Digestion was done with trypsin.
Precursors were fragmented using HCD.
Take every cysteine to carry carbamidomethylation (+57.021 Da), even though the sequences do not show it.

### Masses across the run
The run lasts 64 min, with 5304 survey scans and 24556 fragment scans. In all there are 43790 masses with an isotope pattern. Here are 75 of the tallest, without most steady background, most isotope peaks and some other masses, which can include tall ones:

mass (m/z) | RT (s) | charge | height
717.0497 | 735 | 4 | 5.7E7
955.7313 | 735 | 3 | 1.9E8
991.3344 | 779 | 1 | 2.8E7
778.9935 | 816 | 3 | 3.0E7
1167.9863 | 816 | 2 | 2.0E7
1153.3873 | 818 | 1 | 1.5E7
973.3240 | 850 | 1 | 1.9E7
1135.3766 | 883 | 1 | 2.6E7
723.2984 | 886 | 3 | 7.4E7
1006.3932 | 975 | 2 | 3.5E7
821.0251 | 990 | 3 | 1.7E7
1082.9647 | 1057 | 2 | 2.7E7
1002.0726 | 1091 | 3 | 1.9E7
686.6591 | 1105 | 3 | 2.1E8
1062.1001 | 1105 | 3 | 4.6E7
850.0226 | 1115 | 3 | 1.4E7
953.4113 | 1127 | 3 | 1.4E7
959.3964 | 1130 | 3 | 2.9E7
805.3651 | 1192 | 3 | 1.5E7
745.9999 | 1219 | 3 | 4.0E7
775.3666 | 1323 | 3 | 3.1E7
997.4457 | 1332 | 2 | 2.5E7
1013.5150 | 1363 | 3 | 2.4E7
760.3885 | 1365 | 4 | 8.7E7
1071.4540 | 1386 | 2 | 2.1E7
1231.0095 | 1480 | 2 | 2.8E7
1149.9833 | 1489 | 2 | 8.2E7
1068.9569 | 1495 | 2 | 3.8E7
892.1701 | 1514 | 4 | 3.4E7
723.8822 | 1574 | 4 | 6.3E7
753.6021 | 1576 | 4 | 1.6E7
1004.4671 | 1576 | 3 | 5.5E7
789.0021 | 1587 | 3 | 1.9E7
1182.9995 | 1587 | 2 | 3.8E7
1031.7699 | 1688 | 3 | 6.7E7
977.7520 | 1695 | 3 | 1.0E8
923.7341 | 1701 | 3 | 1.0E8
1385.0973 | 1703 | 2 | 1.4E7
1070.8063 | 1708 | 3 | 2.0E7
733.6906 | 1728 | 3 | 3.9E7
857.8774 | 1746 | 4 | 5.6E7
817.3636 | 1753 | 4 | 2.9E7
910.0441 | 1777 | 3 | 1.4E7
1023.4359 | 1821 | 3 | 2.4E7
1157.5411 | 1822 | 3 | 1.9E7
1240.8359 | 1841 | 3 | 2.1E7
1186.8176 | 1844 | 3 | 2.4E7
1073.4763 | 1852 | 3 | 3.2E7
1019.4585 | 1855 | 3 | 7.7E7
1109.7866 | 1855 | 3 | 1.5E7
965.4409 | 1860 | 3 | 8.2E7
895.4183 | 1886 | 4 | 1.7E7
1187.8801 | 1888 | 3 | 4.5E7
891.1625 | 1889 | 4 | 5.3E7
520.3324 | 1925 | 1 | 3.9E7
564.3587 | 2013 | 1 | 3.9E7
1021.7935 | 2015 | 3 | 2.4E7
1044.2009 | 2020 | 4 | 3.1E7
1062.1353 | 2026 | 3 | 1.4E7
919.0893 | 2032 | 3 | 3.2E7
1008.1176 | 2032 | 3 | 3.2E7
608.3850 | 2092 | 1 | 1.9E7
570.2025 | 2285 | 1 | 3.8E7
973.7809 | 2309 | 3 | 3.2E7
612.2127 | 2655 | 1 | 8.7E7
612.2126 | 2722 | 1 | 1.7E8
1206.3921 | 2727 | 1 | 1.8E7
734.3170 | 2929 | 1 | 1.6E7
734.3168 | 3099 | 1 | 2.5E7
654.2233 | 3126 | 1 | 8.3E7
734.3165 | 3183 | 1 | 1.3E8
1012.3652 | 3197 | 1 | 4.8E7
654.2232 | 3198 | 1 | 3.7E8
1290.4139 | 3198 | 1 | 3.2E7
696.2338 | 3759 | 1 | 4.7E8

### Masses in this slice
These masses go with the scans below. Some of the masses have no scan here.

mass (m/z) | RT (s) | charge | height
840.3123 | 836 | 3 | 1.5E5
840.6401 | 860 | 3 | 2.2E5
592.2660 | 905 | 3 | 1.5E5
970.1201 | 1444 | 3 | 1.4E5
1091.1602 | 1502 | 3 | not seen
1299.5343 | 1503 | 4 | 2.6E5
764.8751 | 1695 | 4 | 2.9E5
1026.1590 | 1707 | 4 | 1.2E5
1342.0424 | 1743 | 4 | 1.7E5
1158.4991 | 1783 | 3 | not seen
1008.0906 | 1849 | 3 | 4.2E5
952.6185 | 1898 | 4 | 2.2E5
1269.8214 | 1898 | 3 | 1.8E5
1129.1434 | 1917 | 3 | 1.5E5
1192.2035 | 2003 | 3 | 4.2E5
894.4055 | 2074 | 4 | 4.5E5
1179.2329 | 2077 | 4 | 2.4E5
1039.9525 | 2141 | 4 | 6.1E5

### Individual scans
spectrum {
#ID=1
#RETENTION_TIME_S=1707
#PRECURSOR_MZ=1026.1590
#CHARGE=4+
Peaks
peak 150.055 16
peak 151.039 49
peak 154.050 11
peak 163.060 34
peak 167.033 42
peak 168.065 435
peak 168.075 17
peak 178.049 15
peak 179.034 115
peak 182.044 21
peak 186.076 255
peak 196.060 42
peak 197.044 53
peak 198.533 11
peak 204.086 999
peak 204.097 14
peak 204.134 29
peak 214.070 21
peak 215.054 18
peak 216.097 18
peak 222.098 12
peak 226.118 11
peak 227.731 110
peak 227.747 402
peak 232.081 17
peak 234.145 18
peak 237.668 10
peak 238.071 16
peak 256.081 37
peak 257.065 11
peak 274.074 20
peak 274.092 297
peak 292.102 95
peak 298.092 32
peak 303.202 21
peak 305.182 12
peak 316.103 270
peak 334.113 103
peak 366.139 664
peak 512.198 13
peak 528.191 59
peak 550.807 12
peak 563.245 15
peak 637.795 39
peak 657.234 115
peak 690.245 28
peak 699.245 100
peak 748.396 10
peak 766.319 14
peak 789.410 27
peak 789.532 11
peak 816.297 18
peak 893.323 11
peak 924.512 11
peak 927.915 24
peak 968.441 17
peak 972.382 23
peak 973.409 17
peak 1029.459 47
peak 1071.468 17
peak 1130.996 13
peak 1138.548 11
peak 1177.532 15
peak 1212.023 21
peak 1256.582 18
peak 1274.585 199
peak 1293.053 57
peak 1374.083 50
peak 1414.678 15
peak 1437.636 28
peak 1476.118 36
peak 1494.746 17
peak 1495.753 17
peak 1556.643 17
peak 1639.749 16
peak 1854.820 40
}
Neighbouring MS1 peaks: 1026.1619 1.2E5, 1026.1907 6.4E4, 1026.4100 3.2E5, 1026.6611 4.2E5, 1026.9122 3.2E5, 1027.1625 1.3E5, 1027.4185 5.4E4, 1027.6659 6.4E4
Matched peaks: 204.134 [y2 +GK] | 303.202 [y3 +V] | 789.410 [y8] | 1177.532 [y11 +PMC] | 1274.585 [y12 +P] | 637.795 [y12²⁺] | 1437.636 [y13 +Y] | 1639.749 [y15 +TT] | 216.097 [b2 +NT] | 1256.582 [y12-H2O] | 563.245 [b5-H2O] | 168.065 [oxonium HexNAc-2H2O] | 186.076 [oxonium HexNAc-H2O] | 204.086 [oxonium HexNAc] | 274.092 [oxonium NeuAc-H2O] | 292.102 [oxonium NeuAc] | 366.139 [oxonium HexHexNAc] | 528.191 [oxonium Hex2HexNAc] | 657.234 [oxonium HexHexNAcNeuAc] | 927.915 [Y0²⁺] | 1029.459 [Y1²⁺] | 1130.996 [Y2²⁺] | 1212.023 [Y3²⁺] | 1293.053 [Y4²⁺] | 1374.083 [Y5²⁺] | 1854.820 [Y0]
Best hit: NTTTYPPMCSQDGVVGK plus an N-glycan near 2246 Da; its composition is open, taking the precursor as the M+1 isotope peak, probability 0.90

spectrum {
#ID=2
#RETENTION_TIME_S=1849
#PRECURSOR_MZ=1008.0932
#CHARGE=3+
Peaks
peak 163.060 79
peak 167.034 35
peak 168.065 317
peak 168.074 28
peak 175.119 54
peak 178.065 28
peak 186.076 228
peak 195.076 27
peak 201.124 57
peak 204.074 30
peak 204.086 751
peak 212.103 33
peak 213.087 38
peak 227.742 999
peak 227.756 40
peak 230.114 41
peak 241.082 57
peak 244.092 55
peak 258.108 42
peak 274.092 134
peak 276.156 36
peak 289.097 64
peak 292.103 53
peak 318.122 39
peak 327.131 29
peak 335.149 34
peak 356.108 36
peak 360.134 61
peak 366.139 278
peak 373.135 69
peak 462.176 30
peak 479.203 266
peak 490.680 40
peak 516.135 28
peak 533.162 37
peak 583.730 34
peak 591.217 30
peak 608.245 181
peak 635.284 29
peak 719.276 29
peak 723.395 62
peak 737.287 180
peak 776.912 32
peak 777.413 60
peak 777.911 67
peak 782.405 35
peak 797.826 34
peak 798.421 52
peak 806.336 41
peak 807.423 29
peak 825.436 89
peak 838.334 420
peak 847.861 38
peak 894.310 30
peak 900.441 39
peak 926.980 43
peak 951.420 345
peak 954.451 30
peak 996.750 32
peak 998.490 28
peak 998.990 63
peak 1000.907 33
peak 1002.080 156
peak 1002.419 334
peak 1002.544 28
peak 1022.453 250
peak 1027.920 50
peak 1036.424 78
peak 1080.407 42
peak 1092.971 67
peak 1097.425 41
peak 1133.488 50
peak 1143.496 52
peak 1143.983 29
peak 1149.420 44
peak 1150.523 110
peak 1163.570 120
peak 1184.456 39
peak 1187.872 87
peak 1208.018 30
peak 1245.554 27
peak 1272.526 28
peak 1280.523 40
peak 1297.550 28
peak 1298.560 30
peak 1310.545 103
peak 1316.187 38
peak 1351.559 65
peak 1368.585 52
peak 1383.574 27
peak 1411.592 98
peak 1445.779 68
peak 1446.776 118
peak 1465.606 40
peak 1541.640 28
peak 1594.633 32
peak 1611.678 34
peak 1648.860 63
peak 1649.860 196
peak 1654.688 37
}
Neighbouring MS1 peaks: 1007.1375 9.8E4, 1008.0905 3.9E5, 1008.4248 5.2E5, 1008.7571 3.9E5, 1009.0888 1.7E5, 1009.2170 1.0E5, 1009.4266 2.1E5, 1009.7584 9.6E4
Matched peaks: 175.119 [y1 +R] | 335.149 [y2 +C] | 479.203 [y4 +GS] | 608.245 [y5 +E] | 737.287 [y6 +E] | 838.334 [y7 +T] | 951.420 [y8 +L] | 1022.453 [y9 +A] | 1150.523 [y10 +Q] | 1310.545 [y11 +C] | 1411.592 [y12 +T] | 1654.688 [y14 +NE] | 1245.554 [y23²⁺] | 258.108 [b2 +QE] | 373.135 [b3 +D] | 533.162 [b4 +C] | 1097.425 [b10] | 1184.456 [b11 +S] | 1297.550 [b12 +L] | 1368.585 [b13 +A] | 1611.678 [b15 +NE] | 806.336 [b15²⁺] | 1000.907 [b18²⁺ +TCQ] | 1036.424 [b19²⁺ +A] | 1092.971 [b20²⁺ +L] | 1143.496 [b21²⁺ +T] | 1208.018 [b22²⁺ +E] | 1272.526 [b23²⁺ +E] | 318.122 [y2-NH3] | 462.176 [y4-NH3] | 591.217 [y5-NH3] | 719.276 [y6-H2O] | 1133.488 [y10-NH3] | 241.082 [b2-NH3] | 356.108 [b3-NH3] | 516.135 [b4-NH3] | 894.310 [b8-NH3] | 490.680 [b9-H2O²⁺] | 1080.407 [b10-NH3] | 583.730 [b11-H2O²⁺] | 1280.523 [b12-NH3] | 1351.559 [b13-NH3] | 1465.606 [b14-NH3] | 1594.633 [b15-NH3] | 797.826 [b15-NH3²⁺] | 847.861 [b16-H2O²⁺] | 1027.920 [b19-NH3²⁺] | 230.114 [a2] | 1002.080 [prec-H2O³⁺] | 1002.419 [prec-NH3³⁺] | 201.124 [internal-SL] | 244.092 [internal-NE] | 289.097 [internal-CQ] | 360.134 [internal-CQA] | 1298.560 [b12 iso1]
Best hit: QEDCPGSHSVSLANETCQALTEEGSCR, probability 0.99

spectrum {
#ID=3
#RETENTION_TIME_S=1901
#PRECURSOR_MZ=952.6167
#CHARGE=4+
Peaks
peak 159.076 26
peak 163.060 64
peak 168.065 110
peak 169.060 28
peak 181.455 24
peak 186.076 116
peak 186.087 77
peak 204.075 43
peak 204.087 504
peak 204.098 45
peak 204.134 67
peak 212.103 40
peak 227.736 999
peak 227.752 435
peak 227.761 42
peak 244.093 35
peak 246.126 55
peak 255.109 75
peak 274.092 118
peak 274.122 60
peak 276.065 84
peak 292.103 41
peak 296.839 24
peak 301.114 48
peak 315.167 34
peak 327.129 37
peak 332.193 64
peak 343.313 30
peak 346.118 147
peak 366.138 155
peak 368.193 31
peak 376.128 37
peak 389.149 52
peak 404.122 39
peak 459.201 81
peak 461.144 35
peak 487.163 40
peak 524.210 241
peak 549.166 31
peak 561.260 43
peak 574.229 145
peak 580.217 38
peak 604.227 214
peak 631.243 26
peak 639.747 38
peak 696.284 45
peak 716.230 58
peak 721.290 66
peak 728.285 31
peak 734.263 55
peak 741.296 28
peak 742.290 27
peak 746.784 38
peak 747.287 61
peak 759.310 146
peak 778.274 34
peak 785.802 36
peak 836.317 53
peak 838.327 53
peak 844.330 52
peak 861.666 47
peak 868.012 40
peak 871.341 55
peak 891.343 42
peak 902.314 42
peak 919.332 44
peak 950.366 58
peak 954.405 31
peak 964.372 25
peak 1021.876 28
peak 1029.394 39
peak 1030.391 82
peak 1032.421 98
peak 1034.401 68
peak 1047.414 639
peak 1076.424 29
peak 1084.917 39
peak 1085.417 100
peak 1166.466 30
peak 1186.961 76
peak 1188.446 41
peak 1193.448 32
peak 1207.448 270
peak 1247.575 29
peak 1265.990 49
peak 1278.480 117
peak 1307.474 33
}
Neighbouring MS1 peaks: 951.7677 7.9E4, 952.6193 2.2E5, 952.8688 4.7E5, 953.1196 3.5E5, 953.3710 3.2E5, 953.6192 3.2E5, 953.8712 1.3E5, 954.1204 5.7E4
Matched peaks: 204.134 [y2 +GK] | 332.193 [y3 +Q] | 561.260 [y5 +ND] | 721.290 [y6 +C] | 836.317 [y7 +D] | 950.366 [y8 +N] | 1047.414 [y9 +P] | 524.210 [y9²⁺] | 1207.448 [y10 +C] | 604.227 [y10²⁺] | 1278.480 [y11 +A] | 639.747 [y11²⁺] | 696.284 [y12²⁺ +L] | 1034.401 [y18²⁺] | 1084.917 [y19²⁺ +T] | 1186.961 [y21²⁺ +GF] | 186.087 [b2 +GQ] | 346.118 [b3 +C] | 459.201 [b4 +L] | 574.229 [b5 +D] | 631.243 [b6 +G] | 759.310 [b7 +Q] | 919.332 [b8 +C] | 1032.421 [b9 +I] | 1307.474 [b11 +CD] | 315.167 [y3-NH3] | 1029.394 [y9-H2O] | 1030.391 [y9-NH3] | 169.060 [b2-NH3] | 741.296 [b7-H2O] | 742.290 [b7-NH3] | 902.314 [b8-NH3] | 891.343 [a8] | 159.076 [internal-TG] | 212.103 [internal-PN] | 244.093 [internal-DQ] | 246.126 [internal-CL-CO] | 274.122 [internal-CL] | 276.065 [internal-CD] | 301.114 [internal-DGQ] | 327.129 [internal-PND] | 376.128 [internal-CSQ] | 389.149 [internal-CLD] | 404.122 [internal-CDQ] | 461.144 [internal-DGQC] | 487.163 [internal-CPND] | 716.230 [internal-PNDCND]
Best hit: GQCLDGQCICDQGFTGEDCSQLACPNDCNDQGK, probability 0.99

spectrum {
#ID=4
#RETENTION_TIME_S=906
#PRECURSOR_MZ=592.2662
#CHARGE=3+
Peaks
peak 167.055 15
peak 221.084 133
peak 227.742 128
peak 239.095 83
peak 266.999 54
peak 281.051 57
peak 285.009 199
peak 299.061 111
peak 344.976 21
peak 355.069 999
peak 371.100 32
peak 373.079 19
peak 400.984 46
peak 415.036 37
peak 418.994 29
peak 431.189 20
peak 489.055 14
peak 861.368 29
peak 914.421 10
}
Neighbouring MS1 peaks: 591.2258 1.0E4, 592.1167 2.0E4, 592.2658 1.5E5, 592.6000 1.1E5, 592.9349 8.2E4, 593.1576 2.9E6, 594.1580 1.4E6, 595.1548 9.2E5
Matched peaks: 861.368 [y8] | 431.189 [y8²⁺] | 914.421 [b9]
Best hit: KAESSPNAEPSDEGNSR, probability 0.60; alternatively another sequence or form, probability 0.40

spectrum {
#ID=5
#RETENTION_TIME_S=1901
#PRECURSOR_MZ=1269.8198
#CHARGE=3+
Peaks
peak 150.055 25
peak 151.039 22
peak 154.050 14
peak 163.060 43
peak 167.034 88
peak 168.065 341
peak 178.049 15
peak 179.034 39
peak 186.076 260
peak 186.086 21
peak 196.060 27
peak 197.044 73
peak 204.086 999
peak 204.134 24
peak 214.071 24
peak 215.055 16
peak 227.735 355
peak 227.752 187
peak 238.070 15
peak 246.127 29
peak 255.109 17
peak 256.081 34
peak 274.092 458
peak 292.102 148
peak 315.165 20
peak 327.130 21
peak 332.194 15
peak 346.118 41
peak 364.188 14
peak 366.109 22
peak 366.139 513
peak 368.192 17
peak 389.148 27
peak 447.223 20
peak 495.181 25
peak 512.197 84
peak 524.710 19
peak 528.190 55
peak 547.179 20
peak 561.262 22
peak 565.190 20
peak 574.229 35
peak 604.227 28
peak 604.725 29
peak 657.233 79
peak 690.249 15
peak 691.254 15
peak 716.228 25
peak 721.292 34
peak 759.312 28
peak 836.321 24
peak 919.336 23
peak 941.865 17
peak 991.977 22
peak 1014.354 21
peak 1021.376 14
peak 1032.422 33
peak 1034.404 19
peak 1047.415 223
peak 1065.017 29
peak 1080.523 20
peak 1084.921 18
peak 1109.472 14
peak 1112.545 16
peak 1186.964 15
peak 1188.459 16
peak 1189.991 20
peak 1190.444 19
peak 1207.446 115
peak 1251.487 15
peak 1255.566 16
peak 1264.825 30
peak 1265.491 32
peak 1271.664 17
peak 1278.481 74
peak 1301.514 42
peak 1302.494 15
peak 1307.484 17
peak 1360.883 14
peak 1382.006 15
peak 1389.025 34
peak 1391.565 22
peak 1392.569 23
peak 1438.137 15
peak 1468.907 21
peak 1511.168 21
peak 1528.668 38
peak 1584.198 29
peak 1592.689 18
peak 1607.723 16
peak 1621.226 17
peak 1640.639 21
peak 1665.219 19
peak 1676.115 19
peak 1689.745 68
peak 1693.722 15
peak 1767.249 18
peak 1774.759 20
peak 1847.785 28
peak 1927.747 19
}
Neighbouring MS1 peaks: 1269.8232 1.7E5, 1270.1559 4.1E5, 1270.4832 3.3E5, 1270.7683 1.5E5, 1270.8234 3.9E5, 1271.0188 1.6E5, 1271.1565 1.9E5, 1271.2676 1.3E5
Same neutral mass as scan 3, in a different charge state and at about the same time. The peaks in common include that scan's y7, y9, y10, y10²⁺, y11, y18²⁺, y19²⁺ and y21²⁺.
Matched peaks: 204.134 [y2 +GK] | 332.194 [y3 +Q] | 447.223 [y4 +D] | 561.262 [y5 +N] | 721.292 [y6 +C] | 836.321 [y7 +D] | 1047.415 [y9 +PN] | 1207.446 [y10 +C] | 604.227 [y10²⁺] | 1278.481 [y11 +A] | 1391.565 [y12 +L] | 1034.404 [y18²⁺] | 1084.921 [y19²⁺ +T] | 1186.964 [y21²⁺ +GF] | 186.086 [b2 +GQ] | 346.118 [b3 +C] | 574.229 [b5 +LD] | 759.312 [b7 +GQ] | 919.336 [b8 +C] | 1032.422 [b9 +I] | 1307.484 [b11 +CD] | 315.165 [y3-NH3] | 604.725 [y10²⁺ iso1] | 1392.569 [y12 iso1]
Best hit: GQCLDGQCICDQGFTGEDCSQLACPNDCNDQGK, probability 0.90

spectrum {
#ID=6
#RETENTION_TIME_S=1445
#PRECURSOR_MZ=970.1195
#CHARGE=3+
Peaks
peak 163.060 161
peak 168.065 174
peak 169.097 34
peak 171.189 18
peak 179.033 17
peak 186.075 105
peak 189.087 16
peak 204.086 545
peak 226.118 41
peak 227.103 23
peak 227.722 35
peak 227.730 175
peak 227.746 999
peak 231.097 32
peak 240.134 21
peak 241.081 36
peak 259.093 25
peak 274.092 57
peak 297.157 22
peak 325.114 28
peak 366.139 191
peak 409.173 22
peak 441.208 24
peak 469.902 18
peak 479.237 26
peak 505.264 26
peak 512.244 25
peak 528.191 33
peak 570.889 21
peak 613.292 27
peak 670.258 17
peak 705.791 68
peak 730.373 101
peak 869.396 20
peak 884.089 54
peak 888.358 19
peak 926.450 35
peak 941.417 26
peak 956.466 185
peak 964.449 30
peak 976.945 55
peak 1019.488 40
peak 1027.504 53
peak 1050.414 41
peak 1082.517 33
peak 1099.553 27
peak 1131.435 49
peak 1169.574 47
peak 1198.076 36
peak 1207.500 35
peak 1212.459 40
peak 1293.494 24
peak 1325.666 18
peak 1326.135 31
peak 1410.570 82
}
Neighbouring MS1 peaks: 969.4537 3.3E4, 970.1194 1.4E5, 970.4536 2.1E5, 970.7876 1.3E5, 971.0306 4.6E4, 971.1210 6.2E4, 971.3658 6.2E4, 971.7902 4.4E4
Matched peaks: 505.264 [y5] | 730.373 [y8 +PGA] | 956.466 [y10 +PE] | 1027.504 [y11 +A] | 1169.574 [y13 +AA] | 1019.488 [y22²⁺] | 1198.076 [y27²⁺] | 884.089 [y30³⁺ +PAS] | 259.093 [b2 +EE] | 941.417 [b21²⁺] | 976.945 [b22²⁺ +A] | 926.450 [y20-H2O²⁺] | 241.081 [b2-H2O] | 409.173 [b4-H2O] | 231.097 [a2] | 964.449 [prec-NH3³⁺]
Best hit: EEPASGGAATPAAADKDEAAAAPEPGAATADK, probability 0.90

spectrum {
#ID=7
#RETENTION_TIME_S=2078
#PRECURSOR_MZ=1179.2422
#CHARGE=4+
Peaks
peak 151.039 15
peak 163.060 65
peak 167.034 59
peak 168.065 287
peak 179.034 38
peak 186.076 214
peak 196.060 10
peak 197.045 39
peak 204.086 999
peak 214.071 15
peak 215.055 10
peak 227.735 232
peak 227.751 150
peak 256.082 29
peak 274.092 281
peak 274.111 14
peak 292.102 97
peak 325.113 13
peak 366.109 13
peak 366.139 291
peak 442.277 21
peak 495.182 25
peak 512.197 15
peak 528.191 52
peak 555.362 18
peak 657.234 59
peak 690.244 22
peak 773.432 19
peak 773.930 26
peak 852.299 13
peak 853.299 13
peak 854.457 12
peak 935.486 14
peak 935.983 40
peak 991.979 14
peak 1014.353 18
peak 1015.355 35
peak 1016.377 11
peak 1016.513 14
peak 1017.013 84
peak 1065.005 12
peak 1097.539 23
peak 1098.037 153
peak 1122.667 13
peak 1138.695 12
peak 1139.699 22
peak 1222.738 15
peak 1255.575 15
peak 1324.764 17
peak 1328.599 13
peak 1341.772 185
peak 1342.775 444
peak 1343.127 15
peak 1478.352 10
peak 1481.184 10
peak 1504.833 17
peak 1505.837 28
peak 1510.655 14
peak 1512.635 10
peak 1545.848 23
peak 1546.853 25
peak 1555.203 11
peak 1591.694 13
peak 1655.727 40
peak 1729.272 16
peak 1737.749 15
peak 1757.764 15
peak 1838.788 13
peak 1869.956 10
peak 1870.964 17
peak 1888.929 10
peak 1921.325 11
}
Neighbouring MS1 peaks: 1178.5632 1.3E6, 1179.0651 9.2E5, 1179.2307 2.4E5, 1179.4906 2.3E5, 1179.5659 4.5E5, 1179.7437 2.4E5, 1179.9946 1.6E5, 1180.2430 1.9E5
Matched peaks: 442.277 [y4] | 555.362 [y5 +L] | 168.065 [oxonium HexNAc-2H2O] | 186.076 [oxonium HexNAc-H2O] | 204.086 [oxonium HexNAc] | 274.092 [oxonium NeuAc-H2O] | 292.102 [oxonium NeuAc] | 366.139 [oxonium HexHexNAc] | 512.197 [oxonium HexHexNAcFuc] | 528.191 [oxonium Hex2HexNAc] | 657.234 [oxonium HexHexNAcNeuAc] | 1138.695 [Y0] | 1341.772 [Y1]
Best hit: AN[Glycan:HexNAc7Hex7Fuc1NeuAc3]ATLLLGPLR, probability 0.90

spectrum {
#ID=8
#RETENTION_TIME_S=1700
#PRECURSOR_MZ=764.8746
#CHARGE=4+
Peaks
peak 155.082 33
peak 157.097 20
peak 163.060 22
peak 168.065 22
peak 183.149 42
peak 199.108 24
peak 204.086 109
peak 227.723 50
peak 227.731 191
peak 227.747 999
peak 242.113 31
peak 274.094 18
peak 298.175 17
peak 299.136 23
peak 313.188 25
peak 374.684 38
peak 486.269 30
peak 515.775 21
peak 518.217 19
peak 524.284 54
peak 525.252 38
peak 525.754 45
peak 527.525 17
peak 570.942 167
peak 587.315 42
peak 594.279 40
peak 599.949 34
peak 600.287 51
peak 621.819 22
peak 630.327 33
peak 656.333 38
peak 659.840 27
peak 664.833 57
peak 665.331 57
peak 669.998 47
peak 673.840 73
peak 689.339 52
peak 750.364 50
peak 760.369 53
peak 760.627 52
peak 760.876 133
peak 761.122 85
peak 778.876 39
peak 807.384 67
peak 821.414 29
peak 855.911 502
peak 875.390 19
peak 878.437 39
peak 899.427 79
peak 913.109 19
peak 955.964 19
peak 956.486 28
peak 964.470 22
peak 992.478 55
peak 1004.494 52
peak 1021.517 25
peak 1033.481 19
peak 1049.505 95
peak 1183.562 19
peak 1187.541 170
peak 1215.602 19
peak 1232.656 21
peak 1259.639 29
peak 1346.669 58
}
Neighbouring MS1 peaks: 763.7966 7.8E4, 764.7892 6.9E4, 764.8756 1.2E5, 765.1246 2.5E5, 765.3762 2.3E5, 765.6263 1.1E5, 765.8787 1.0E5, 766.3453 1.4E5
Matched peaks: 594.279 [y6] | 374.684 [y8²⁺ +PG] | 1187.541 [y15] | 750.364 [y18²⁺ +PSK] | 778.876 [y19²⁺ +G] | 807.384 [y20²⁺ +G] | 855.911 [y21²⁺ +P] | 570.942 [y21³⁺] | 899.427 [y22²⁺ +S] | 599.949 [y22³⁺] | 955.964 [y23²⁺ +L] | 1004.494 [y24²⁺ +P] | 669.998 [y24³⁺] | 486.269 [b4] | 587.315 [b5 +T] | 821.414 [b7 +SF] | 878.437 [b8 +G] | 992.478 [b9 +N] | 1049.505 [b10 +G] | 525.252 [b10²⁺] | 1259.639 [b12 +PL] | 630.327 [b12²⁺] | 1346.669 [b13 +S] | 673.840 [b13²⁺] | 656.333 [b20³⁺] | 1183.562 [y28-NH3²⁺] | 664.833 [b13-H2O²⁺] | 665.331 [b13-NH3²⁺] | 760.369 [prec-H2O⁴⁺] | 760.627 [prec-NH3⁴⁺] | 155.082 [internal-GP] | 242.113 [internal-SPG] | 298.175 [internal-PLS] | 299.136 [internal-SPGG] | 313.188 [internal-PSK] | 524.284 [internal-PGGPSK] | 525.754 [b10²⁺ iso1] | 600.287 [y22³⁺ iso1] | 760.876 [prec-NH3⁴⁺ iso1] | 761.122 [prec-NH3⁴⁺ iso2]
Best hit: RESLTSFGNGPLSPGGPSKPGGGGGGPGSGSTSR, probability 0.99

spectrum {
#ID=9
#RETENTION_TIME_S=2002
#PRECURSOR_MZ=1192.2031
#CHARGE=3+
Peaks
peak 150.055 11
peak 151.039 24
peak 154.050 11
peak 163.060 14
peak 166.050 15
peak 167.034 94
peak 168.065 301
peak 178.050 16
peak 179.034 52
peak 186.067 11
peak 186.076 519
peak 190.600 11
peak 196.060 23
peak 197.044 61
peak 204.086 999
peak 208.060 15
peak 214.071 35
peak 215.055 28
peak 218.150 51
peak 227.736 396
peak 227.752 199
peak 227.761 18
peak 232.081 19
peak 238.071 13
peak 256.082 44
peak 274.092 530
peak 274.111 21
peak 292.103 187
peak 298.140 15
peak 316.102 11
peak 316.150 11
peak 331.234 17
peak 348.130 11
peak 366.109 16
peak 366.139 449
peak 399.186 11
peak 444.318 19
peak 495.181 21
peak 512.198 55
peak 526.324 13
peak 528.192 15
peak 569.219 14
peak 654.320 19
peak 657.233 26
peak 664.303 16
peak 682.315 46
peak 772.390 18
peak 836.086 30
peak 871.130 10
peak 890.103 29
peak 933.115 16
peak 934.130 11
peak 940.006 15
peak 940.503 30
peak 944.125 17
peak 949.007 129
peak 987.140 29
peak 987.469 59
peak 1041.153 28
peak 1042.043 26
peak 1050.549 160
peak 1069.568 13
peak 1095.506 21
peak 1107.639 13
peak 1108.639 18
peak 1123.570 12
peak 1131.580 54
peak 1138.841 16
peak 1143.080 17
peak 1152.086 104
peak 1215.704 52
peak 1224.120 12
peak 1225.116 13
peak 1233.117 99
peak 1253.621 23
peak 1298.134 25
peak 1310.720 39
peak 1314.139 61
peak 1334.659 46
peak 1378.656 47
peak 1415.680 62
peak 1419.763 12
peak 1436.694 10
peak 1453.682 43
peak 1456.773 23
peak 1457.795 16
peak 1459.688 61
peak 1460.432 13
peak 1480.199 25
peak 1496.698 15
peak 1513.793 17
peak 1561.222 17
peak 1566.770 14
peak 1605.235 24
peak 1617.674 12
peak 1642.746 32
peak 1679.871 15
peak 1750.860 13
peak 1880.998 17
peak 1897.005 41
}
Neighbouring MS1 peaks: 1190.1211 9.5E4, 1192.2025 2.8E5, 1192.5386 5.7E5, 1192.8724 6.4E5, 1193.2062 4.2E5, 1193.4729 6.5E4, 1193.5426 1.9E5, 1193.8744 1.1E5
Matched peaks: -
Best hit: not identified

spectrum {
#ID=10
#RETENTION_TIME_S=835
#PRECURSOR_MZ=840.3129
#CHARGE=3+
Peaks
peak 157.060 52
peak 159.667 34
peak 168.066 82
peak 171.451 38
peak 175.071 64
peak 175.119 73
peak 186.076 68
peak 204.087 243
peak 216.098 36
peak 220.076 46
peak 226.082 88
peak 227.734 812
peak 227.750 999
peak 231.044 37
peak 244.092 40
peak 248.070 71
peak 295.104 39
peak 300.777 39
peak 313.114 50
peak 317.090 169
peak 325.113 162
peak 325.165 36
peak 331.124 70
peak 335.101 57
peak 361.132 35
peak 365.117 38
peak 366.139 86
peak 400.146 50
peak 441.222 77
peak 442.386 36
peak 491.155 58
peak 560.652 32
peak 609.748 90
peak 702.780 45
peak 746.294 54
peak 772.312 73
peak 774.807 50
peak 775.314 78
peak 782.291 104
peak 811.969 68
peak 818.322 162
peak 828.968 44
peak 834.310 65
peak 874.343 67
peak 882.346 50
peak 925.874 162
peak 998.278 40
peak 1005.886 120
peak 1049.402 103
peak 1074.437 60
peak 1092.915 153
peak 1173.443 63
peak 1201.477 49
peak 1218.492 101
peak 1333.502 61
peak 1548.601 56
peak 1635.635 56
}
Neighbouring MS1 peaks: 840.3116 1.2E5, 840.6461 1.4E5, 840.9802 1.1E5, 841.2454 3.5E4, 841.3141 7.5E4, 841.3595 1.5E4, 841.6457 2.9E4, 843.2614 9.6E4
Matched peaks: 175.119 [y1 +R] | 441.222 [y3 +HE] | 772.312 [y6 +GCN] | 1074.437 [y9 +STN] | 1218.492 [y11 +GS] | 609.748 [y11²⁺] | 1333.502 [y12 +D] | 702.780 [y13²⁺ +A] | 746.294 [y14²⁺ +S] | 1548.601 [y15 +G] | 774.807 [y15²⁺] | 1635.635 [y16 +S] | 818.322 [y16²⁺] | 882.346 [y17²⁺ +Q] | 925.874 [y18²⁺ +S] | 1005.886 [y19²⁺ +C] | 1049.402 [y20²⁺ +S] | 1092.915 [y21²⁺ +S] | 782.291 [y22³⁺ +C] | 175.071 [b2 +SS] | 335.101 [b3 +C] | 1201.477 [y11-NH3] | 157.060 [b2-H2O] | 317.090 [b3-H2O] | 491.155 [b5-H2O] | 834.310 [prec-H2O³⁺] | 216.098 [internal-GSA] | 244.092 [internal-ADG] | 331.124 [internal-GSAD] | 775.314 [y15²⁺ iso1]
Best hit: SSCSSCSQSGSADGSSTNGCNHER, probability 0.99

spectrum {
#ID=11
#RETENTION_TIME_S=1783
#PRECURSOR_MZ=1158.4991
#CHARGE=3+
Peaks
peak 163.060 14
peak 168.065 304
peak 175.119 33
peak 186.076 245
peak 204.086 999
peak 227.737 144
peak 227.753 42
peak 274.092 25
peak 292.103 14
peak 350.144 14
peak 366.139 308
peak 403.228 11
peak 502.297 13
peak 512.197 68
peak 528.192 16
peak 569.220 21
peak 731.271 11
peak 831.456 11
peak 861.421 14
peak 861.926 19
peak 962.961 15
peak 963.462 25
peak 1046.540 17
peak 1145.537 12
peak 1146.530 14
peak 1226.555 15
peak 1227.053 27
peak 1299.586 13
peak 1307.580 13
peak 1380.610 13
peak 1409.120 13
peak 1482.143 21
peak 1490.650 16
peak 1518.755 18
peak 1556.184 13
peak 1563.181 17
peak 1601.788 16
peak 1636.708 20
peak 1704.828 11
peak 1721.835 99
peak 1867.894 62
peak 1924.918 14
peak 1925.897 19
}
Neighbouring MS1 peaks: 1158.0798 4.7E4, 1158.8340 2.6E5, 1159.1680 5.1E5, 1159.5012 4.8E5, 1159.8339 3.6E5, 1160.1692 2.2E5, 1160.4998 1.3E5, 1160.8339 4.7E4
Matched peaks: 175.119 [y1 +R] | 403.228 [y3 +LD] | 502.297 [y4 +V] | 831.456 [y7 +SIE] | 1046.540 [y9 +SQ] | 168.065 [oxonium HexNAc-2H2O] | 186.076 [oxonium HexNAc-H2O] | 204.086 [oxonium HexNAc] | 274.092 [oxonium NeuAc-H2O] | 292.103 [oxonium NeuAc] | 366.139 [oxonium HexHexNAc] | 528.192 [oxonium Hex2HexNAc] | 861.421 [Y1²⁺] | 962.961 [Y2²⁺] | 1518.755 [Y0] | 1721.835 [Y1] | 1924.918 [Y2] | 861.926 [Y1²⁺ iso1] | 963.462 [Y2²⁺ iso1]
Best hit: VQNMSQSIEVLDR with an N-glycan of about 1955 Da, composition not settled, probability 0.90

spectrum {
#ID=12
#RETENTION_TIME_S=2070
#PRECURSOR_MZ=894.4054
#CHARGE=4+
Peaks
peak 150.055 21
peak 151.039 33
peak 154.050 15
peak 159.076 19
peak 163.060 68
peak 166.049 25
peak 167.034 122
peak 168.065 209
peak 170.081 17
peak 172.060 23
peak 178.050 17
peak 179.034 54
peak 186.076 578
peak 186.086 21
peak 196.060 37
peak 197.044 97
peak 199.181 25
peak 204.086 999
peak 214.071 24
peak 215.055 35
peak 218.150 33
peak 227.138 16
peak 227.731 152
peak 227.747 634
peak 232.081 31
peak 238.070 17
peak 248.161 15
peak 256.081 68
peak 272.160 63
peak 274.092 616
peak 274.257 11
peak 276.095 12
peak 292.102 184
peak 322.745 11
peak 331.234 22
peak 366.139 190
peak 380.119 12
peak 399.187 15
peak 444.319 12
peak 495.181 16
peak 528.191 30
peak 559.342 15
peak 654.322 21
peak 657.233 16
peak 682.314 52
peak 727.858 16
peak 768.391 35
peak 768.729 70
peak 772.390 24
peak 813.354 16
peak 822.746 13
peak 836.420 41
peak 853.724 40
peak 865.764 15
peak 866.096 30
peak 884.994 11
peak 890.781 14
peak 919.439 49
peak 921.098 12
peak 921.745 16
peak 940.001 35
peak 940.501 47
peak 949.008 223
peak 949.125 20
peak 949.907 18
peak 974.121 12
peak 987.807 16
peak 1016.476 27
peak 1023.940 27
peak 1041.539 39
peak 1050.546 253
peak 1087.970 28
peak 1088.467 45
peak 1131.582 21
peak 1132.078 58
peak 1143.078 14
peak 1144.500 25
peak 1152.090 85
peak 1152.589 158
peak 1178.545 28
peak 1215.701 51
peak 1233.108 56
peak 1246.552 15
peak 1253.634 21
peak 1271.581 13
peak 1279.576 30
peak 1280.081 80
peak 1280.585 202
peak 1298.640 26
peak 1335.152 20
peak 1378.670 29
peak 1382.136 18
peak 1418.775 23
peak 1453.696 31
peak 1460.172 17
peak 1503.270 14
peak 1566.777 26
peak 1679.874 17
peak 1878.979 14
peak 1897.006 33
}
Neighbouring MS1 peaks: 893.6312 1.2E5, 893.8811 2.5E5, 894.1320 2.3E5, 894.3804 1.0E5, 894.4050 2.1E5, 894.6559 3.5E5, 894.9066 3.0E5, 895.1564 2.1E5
Matched peaks: -
Best hit: no reliable match

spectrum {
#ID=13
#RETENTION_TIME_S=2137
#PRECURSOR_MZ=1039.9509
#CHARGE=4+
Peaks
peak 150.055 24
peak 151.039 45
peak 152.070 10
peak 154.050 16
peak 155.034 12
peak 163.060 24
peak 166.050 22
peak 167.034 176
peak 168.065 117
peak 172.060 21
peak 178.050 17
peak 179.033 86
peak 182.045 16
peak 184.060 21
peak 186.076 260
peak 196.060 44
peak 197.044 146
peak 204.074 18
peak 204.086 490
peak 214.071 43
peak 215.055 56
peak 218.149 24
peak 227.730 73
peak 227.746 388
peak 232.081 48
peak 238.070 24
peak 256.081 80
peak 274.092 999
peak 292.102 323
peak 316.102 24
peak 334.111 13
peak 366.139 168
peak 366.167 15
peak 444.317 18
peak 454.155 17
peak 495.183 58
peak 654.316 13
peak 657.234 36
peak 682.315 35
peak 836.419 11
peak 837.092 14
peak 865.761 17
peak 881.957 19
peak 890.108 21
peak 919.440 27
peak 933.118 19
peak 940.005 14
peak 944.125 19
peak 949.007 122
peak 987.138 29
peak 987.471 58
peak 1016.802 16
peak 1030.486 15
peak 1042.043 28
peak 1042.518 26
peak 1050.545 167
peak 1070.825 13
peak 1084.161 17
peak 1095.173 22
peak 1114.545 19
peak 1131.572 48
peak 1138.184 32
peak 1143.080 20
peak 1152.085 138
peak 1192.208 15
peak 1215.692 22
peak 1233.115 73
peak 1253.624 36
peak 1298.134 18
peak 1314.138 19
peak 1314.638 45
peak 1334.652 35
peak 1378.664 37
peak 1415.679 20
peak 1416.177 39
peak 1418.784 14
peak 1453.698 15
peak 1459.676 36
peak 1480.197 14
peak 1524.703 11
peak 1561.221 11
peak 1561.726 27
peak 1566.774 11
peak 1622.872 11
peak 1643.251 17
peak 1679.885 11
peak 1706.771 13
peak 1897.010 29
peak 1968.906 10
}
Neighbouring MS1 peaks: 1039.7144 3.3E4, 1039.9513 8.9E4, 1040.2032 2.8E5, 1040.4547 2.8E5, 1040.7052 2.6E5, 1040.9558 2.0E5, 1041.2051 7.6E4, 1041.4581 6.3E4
Matched peaks: -
Best hit: none found

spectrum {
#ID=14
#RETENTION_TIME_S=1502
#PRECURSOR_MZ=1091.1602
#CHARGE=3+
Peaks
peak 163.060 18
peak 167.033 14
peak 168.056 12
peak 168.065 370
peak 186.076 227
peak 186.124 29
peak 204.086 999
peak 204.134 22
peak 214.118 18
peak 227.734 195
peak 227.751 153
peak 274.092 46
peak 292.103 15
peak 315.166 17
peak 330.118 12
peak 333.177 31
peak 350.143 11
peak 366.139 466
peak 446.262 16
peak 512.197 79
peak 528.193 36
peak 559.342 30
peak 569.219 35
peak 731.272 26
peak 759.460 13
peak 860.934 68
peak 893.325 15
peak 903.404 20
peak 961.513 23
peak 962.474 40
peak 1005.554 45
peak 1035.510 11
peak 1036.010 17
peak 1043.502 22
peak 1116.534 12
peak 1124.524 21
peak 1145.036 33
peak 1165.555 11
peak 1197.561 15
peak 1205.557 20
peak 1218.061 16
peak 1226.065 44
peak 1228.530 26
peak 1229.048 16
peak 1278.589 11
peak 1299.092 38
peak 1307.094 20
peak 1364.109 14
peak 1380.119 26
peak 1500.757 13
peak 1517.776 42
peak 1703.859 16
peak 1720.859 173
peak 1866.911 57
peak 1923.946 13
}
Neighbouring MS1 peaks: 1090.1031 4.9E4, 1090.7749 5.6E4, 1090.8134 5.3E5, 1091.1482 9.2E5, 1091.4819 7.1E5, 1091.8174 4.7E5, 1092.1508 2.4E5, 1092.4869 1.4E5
Matched peaks: 903.404 [y8] | 1228.530 [y23²⁺] | 1364.109 [y26²⁺ +ASL]
Best hit: VESTQASLPSEHSSLSSSSHCAVPEENESAK, probability 0.60; alternatively another sequence or form, probability 0.40

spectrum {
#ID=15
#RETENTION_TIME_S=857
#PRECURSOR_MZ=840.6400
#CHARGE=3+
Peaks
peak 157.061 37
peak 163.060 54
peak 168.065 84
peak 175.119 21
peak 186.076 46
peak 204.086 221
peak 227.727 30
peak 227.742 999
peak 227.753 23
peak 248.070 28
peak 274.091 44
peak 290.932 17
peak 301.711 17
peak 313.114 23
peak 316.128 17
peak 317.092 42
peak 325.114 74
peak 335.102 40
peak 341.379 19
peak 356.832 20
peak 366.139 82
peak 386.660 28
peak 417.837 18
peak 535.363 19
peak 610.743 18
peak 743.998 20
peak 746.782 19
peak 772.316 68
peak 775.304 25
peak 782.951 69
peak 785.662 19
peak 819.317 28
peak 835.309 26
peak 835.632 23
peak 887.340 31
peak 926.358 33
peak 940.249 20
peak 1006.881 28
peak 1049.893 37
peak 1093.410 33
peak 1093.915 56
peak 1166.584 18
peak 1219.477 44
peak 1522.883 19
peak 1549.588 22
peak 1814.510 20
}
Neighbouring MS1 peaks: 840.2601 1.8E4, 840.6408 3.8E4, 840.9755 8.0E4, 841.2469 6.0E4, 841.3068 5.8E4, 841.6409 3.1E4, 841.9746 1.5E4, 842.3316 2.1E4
Relative to scan 10, this peptide measures about 0.98 Da heavier. The peaks in common include that scan's b3, y1 and y6. Shifted by that mass, divided by the ion's charge: that scan's y11 to 1219.477, y14²⁺ to 746.782, y15 to 1549.588, y15²⁺ to 775.304, y18²⁺ to 926.358.
Matched peaks: 175.119 [y1 +R] | 772.316 [y6] | 386.660 [y6²⁺] | 887.340 [y7 +N[Deamidated]] | 1219.477 [y11] | 746.782 [y14²⁺ +SAD] | 1549.588 [y15 +G] | 775.304 [y15²⁺] | 926.358 [y18²⁺ +SQS] | 1049.893 [y20²⁺ +SC] | 1093.410 [y21²⁺ +S] | 335.102 [b3 +SSC] | 157.061 [b2-H2O] | 317.092 [b3-H2O] | 1093.915 [y21²⁺ iso1]
Best hit: SSCSSCSQSGSADGSSTN[Deamidated]GCNHER, probability 0.90

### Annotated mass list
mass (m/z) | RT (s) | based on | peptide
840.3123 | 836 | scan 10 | SSCSSCSQSGSADGSSTNGCNHER
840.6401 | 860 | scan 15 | SSCSSCSQSGSADGSSTN[Deamidated]GCNHER
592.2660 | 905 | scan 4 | KAESSPNAEPSDEGNSR (uncertain)
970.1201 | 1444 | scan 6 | EEPASGGAATPAAADKDEAAAAPEPGAATADK
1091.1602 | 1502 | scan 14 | VESTQASLPSEHSSLSSSSHCAVPEENESAK (uncertain)
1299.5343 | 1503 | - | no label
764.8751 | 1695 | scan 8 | RESLTSFGNGPLSPGGPSKPGGGGGGPGSGSTSR
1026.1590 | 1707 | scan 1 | NTTTYPPMCSQDGVVGK with an N-glycan of about 2246 Da, composition not settled, taking the precursor as the M+1 isotope peak
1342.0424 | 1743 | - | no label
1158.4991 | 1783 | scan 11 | VQNMSQSIEVLDR with an N-glycan of about 1955 Da, composition not settled
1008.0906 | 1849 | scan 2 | QEDCPGSHSVSLANETCQALTEEGSCR
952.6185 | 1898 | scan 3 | GQCLDGQCICDQGFTGEDCSQLACPNDCNDQGK
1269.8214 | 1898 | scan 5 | GQCLDGQCICDQGFTGEDCSQLACPNDCNDQGK
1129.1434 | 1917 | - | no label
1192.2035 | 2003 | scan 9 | no label
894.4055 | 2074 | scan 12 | no label
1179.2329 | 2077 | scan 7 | AN[Glycan:HexNAc7Hex7Fuc1NeuAc3]ATLLLGPLR
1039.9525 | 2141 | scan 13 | no label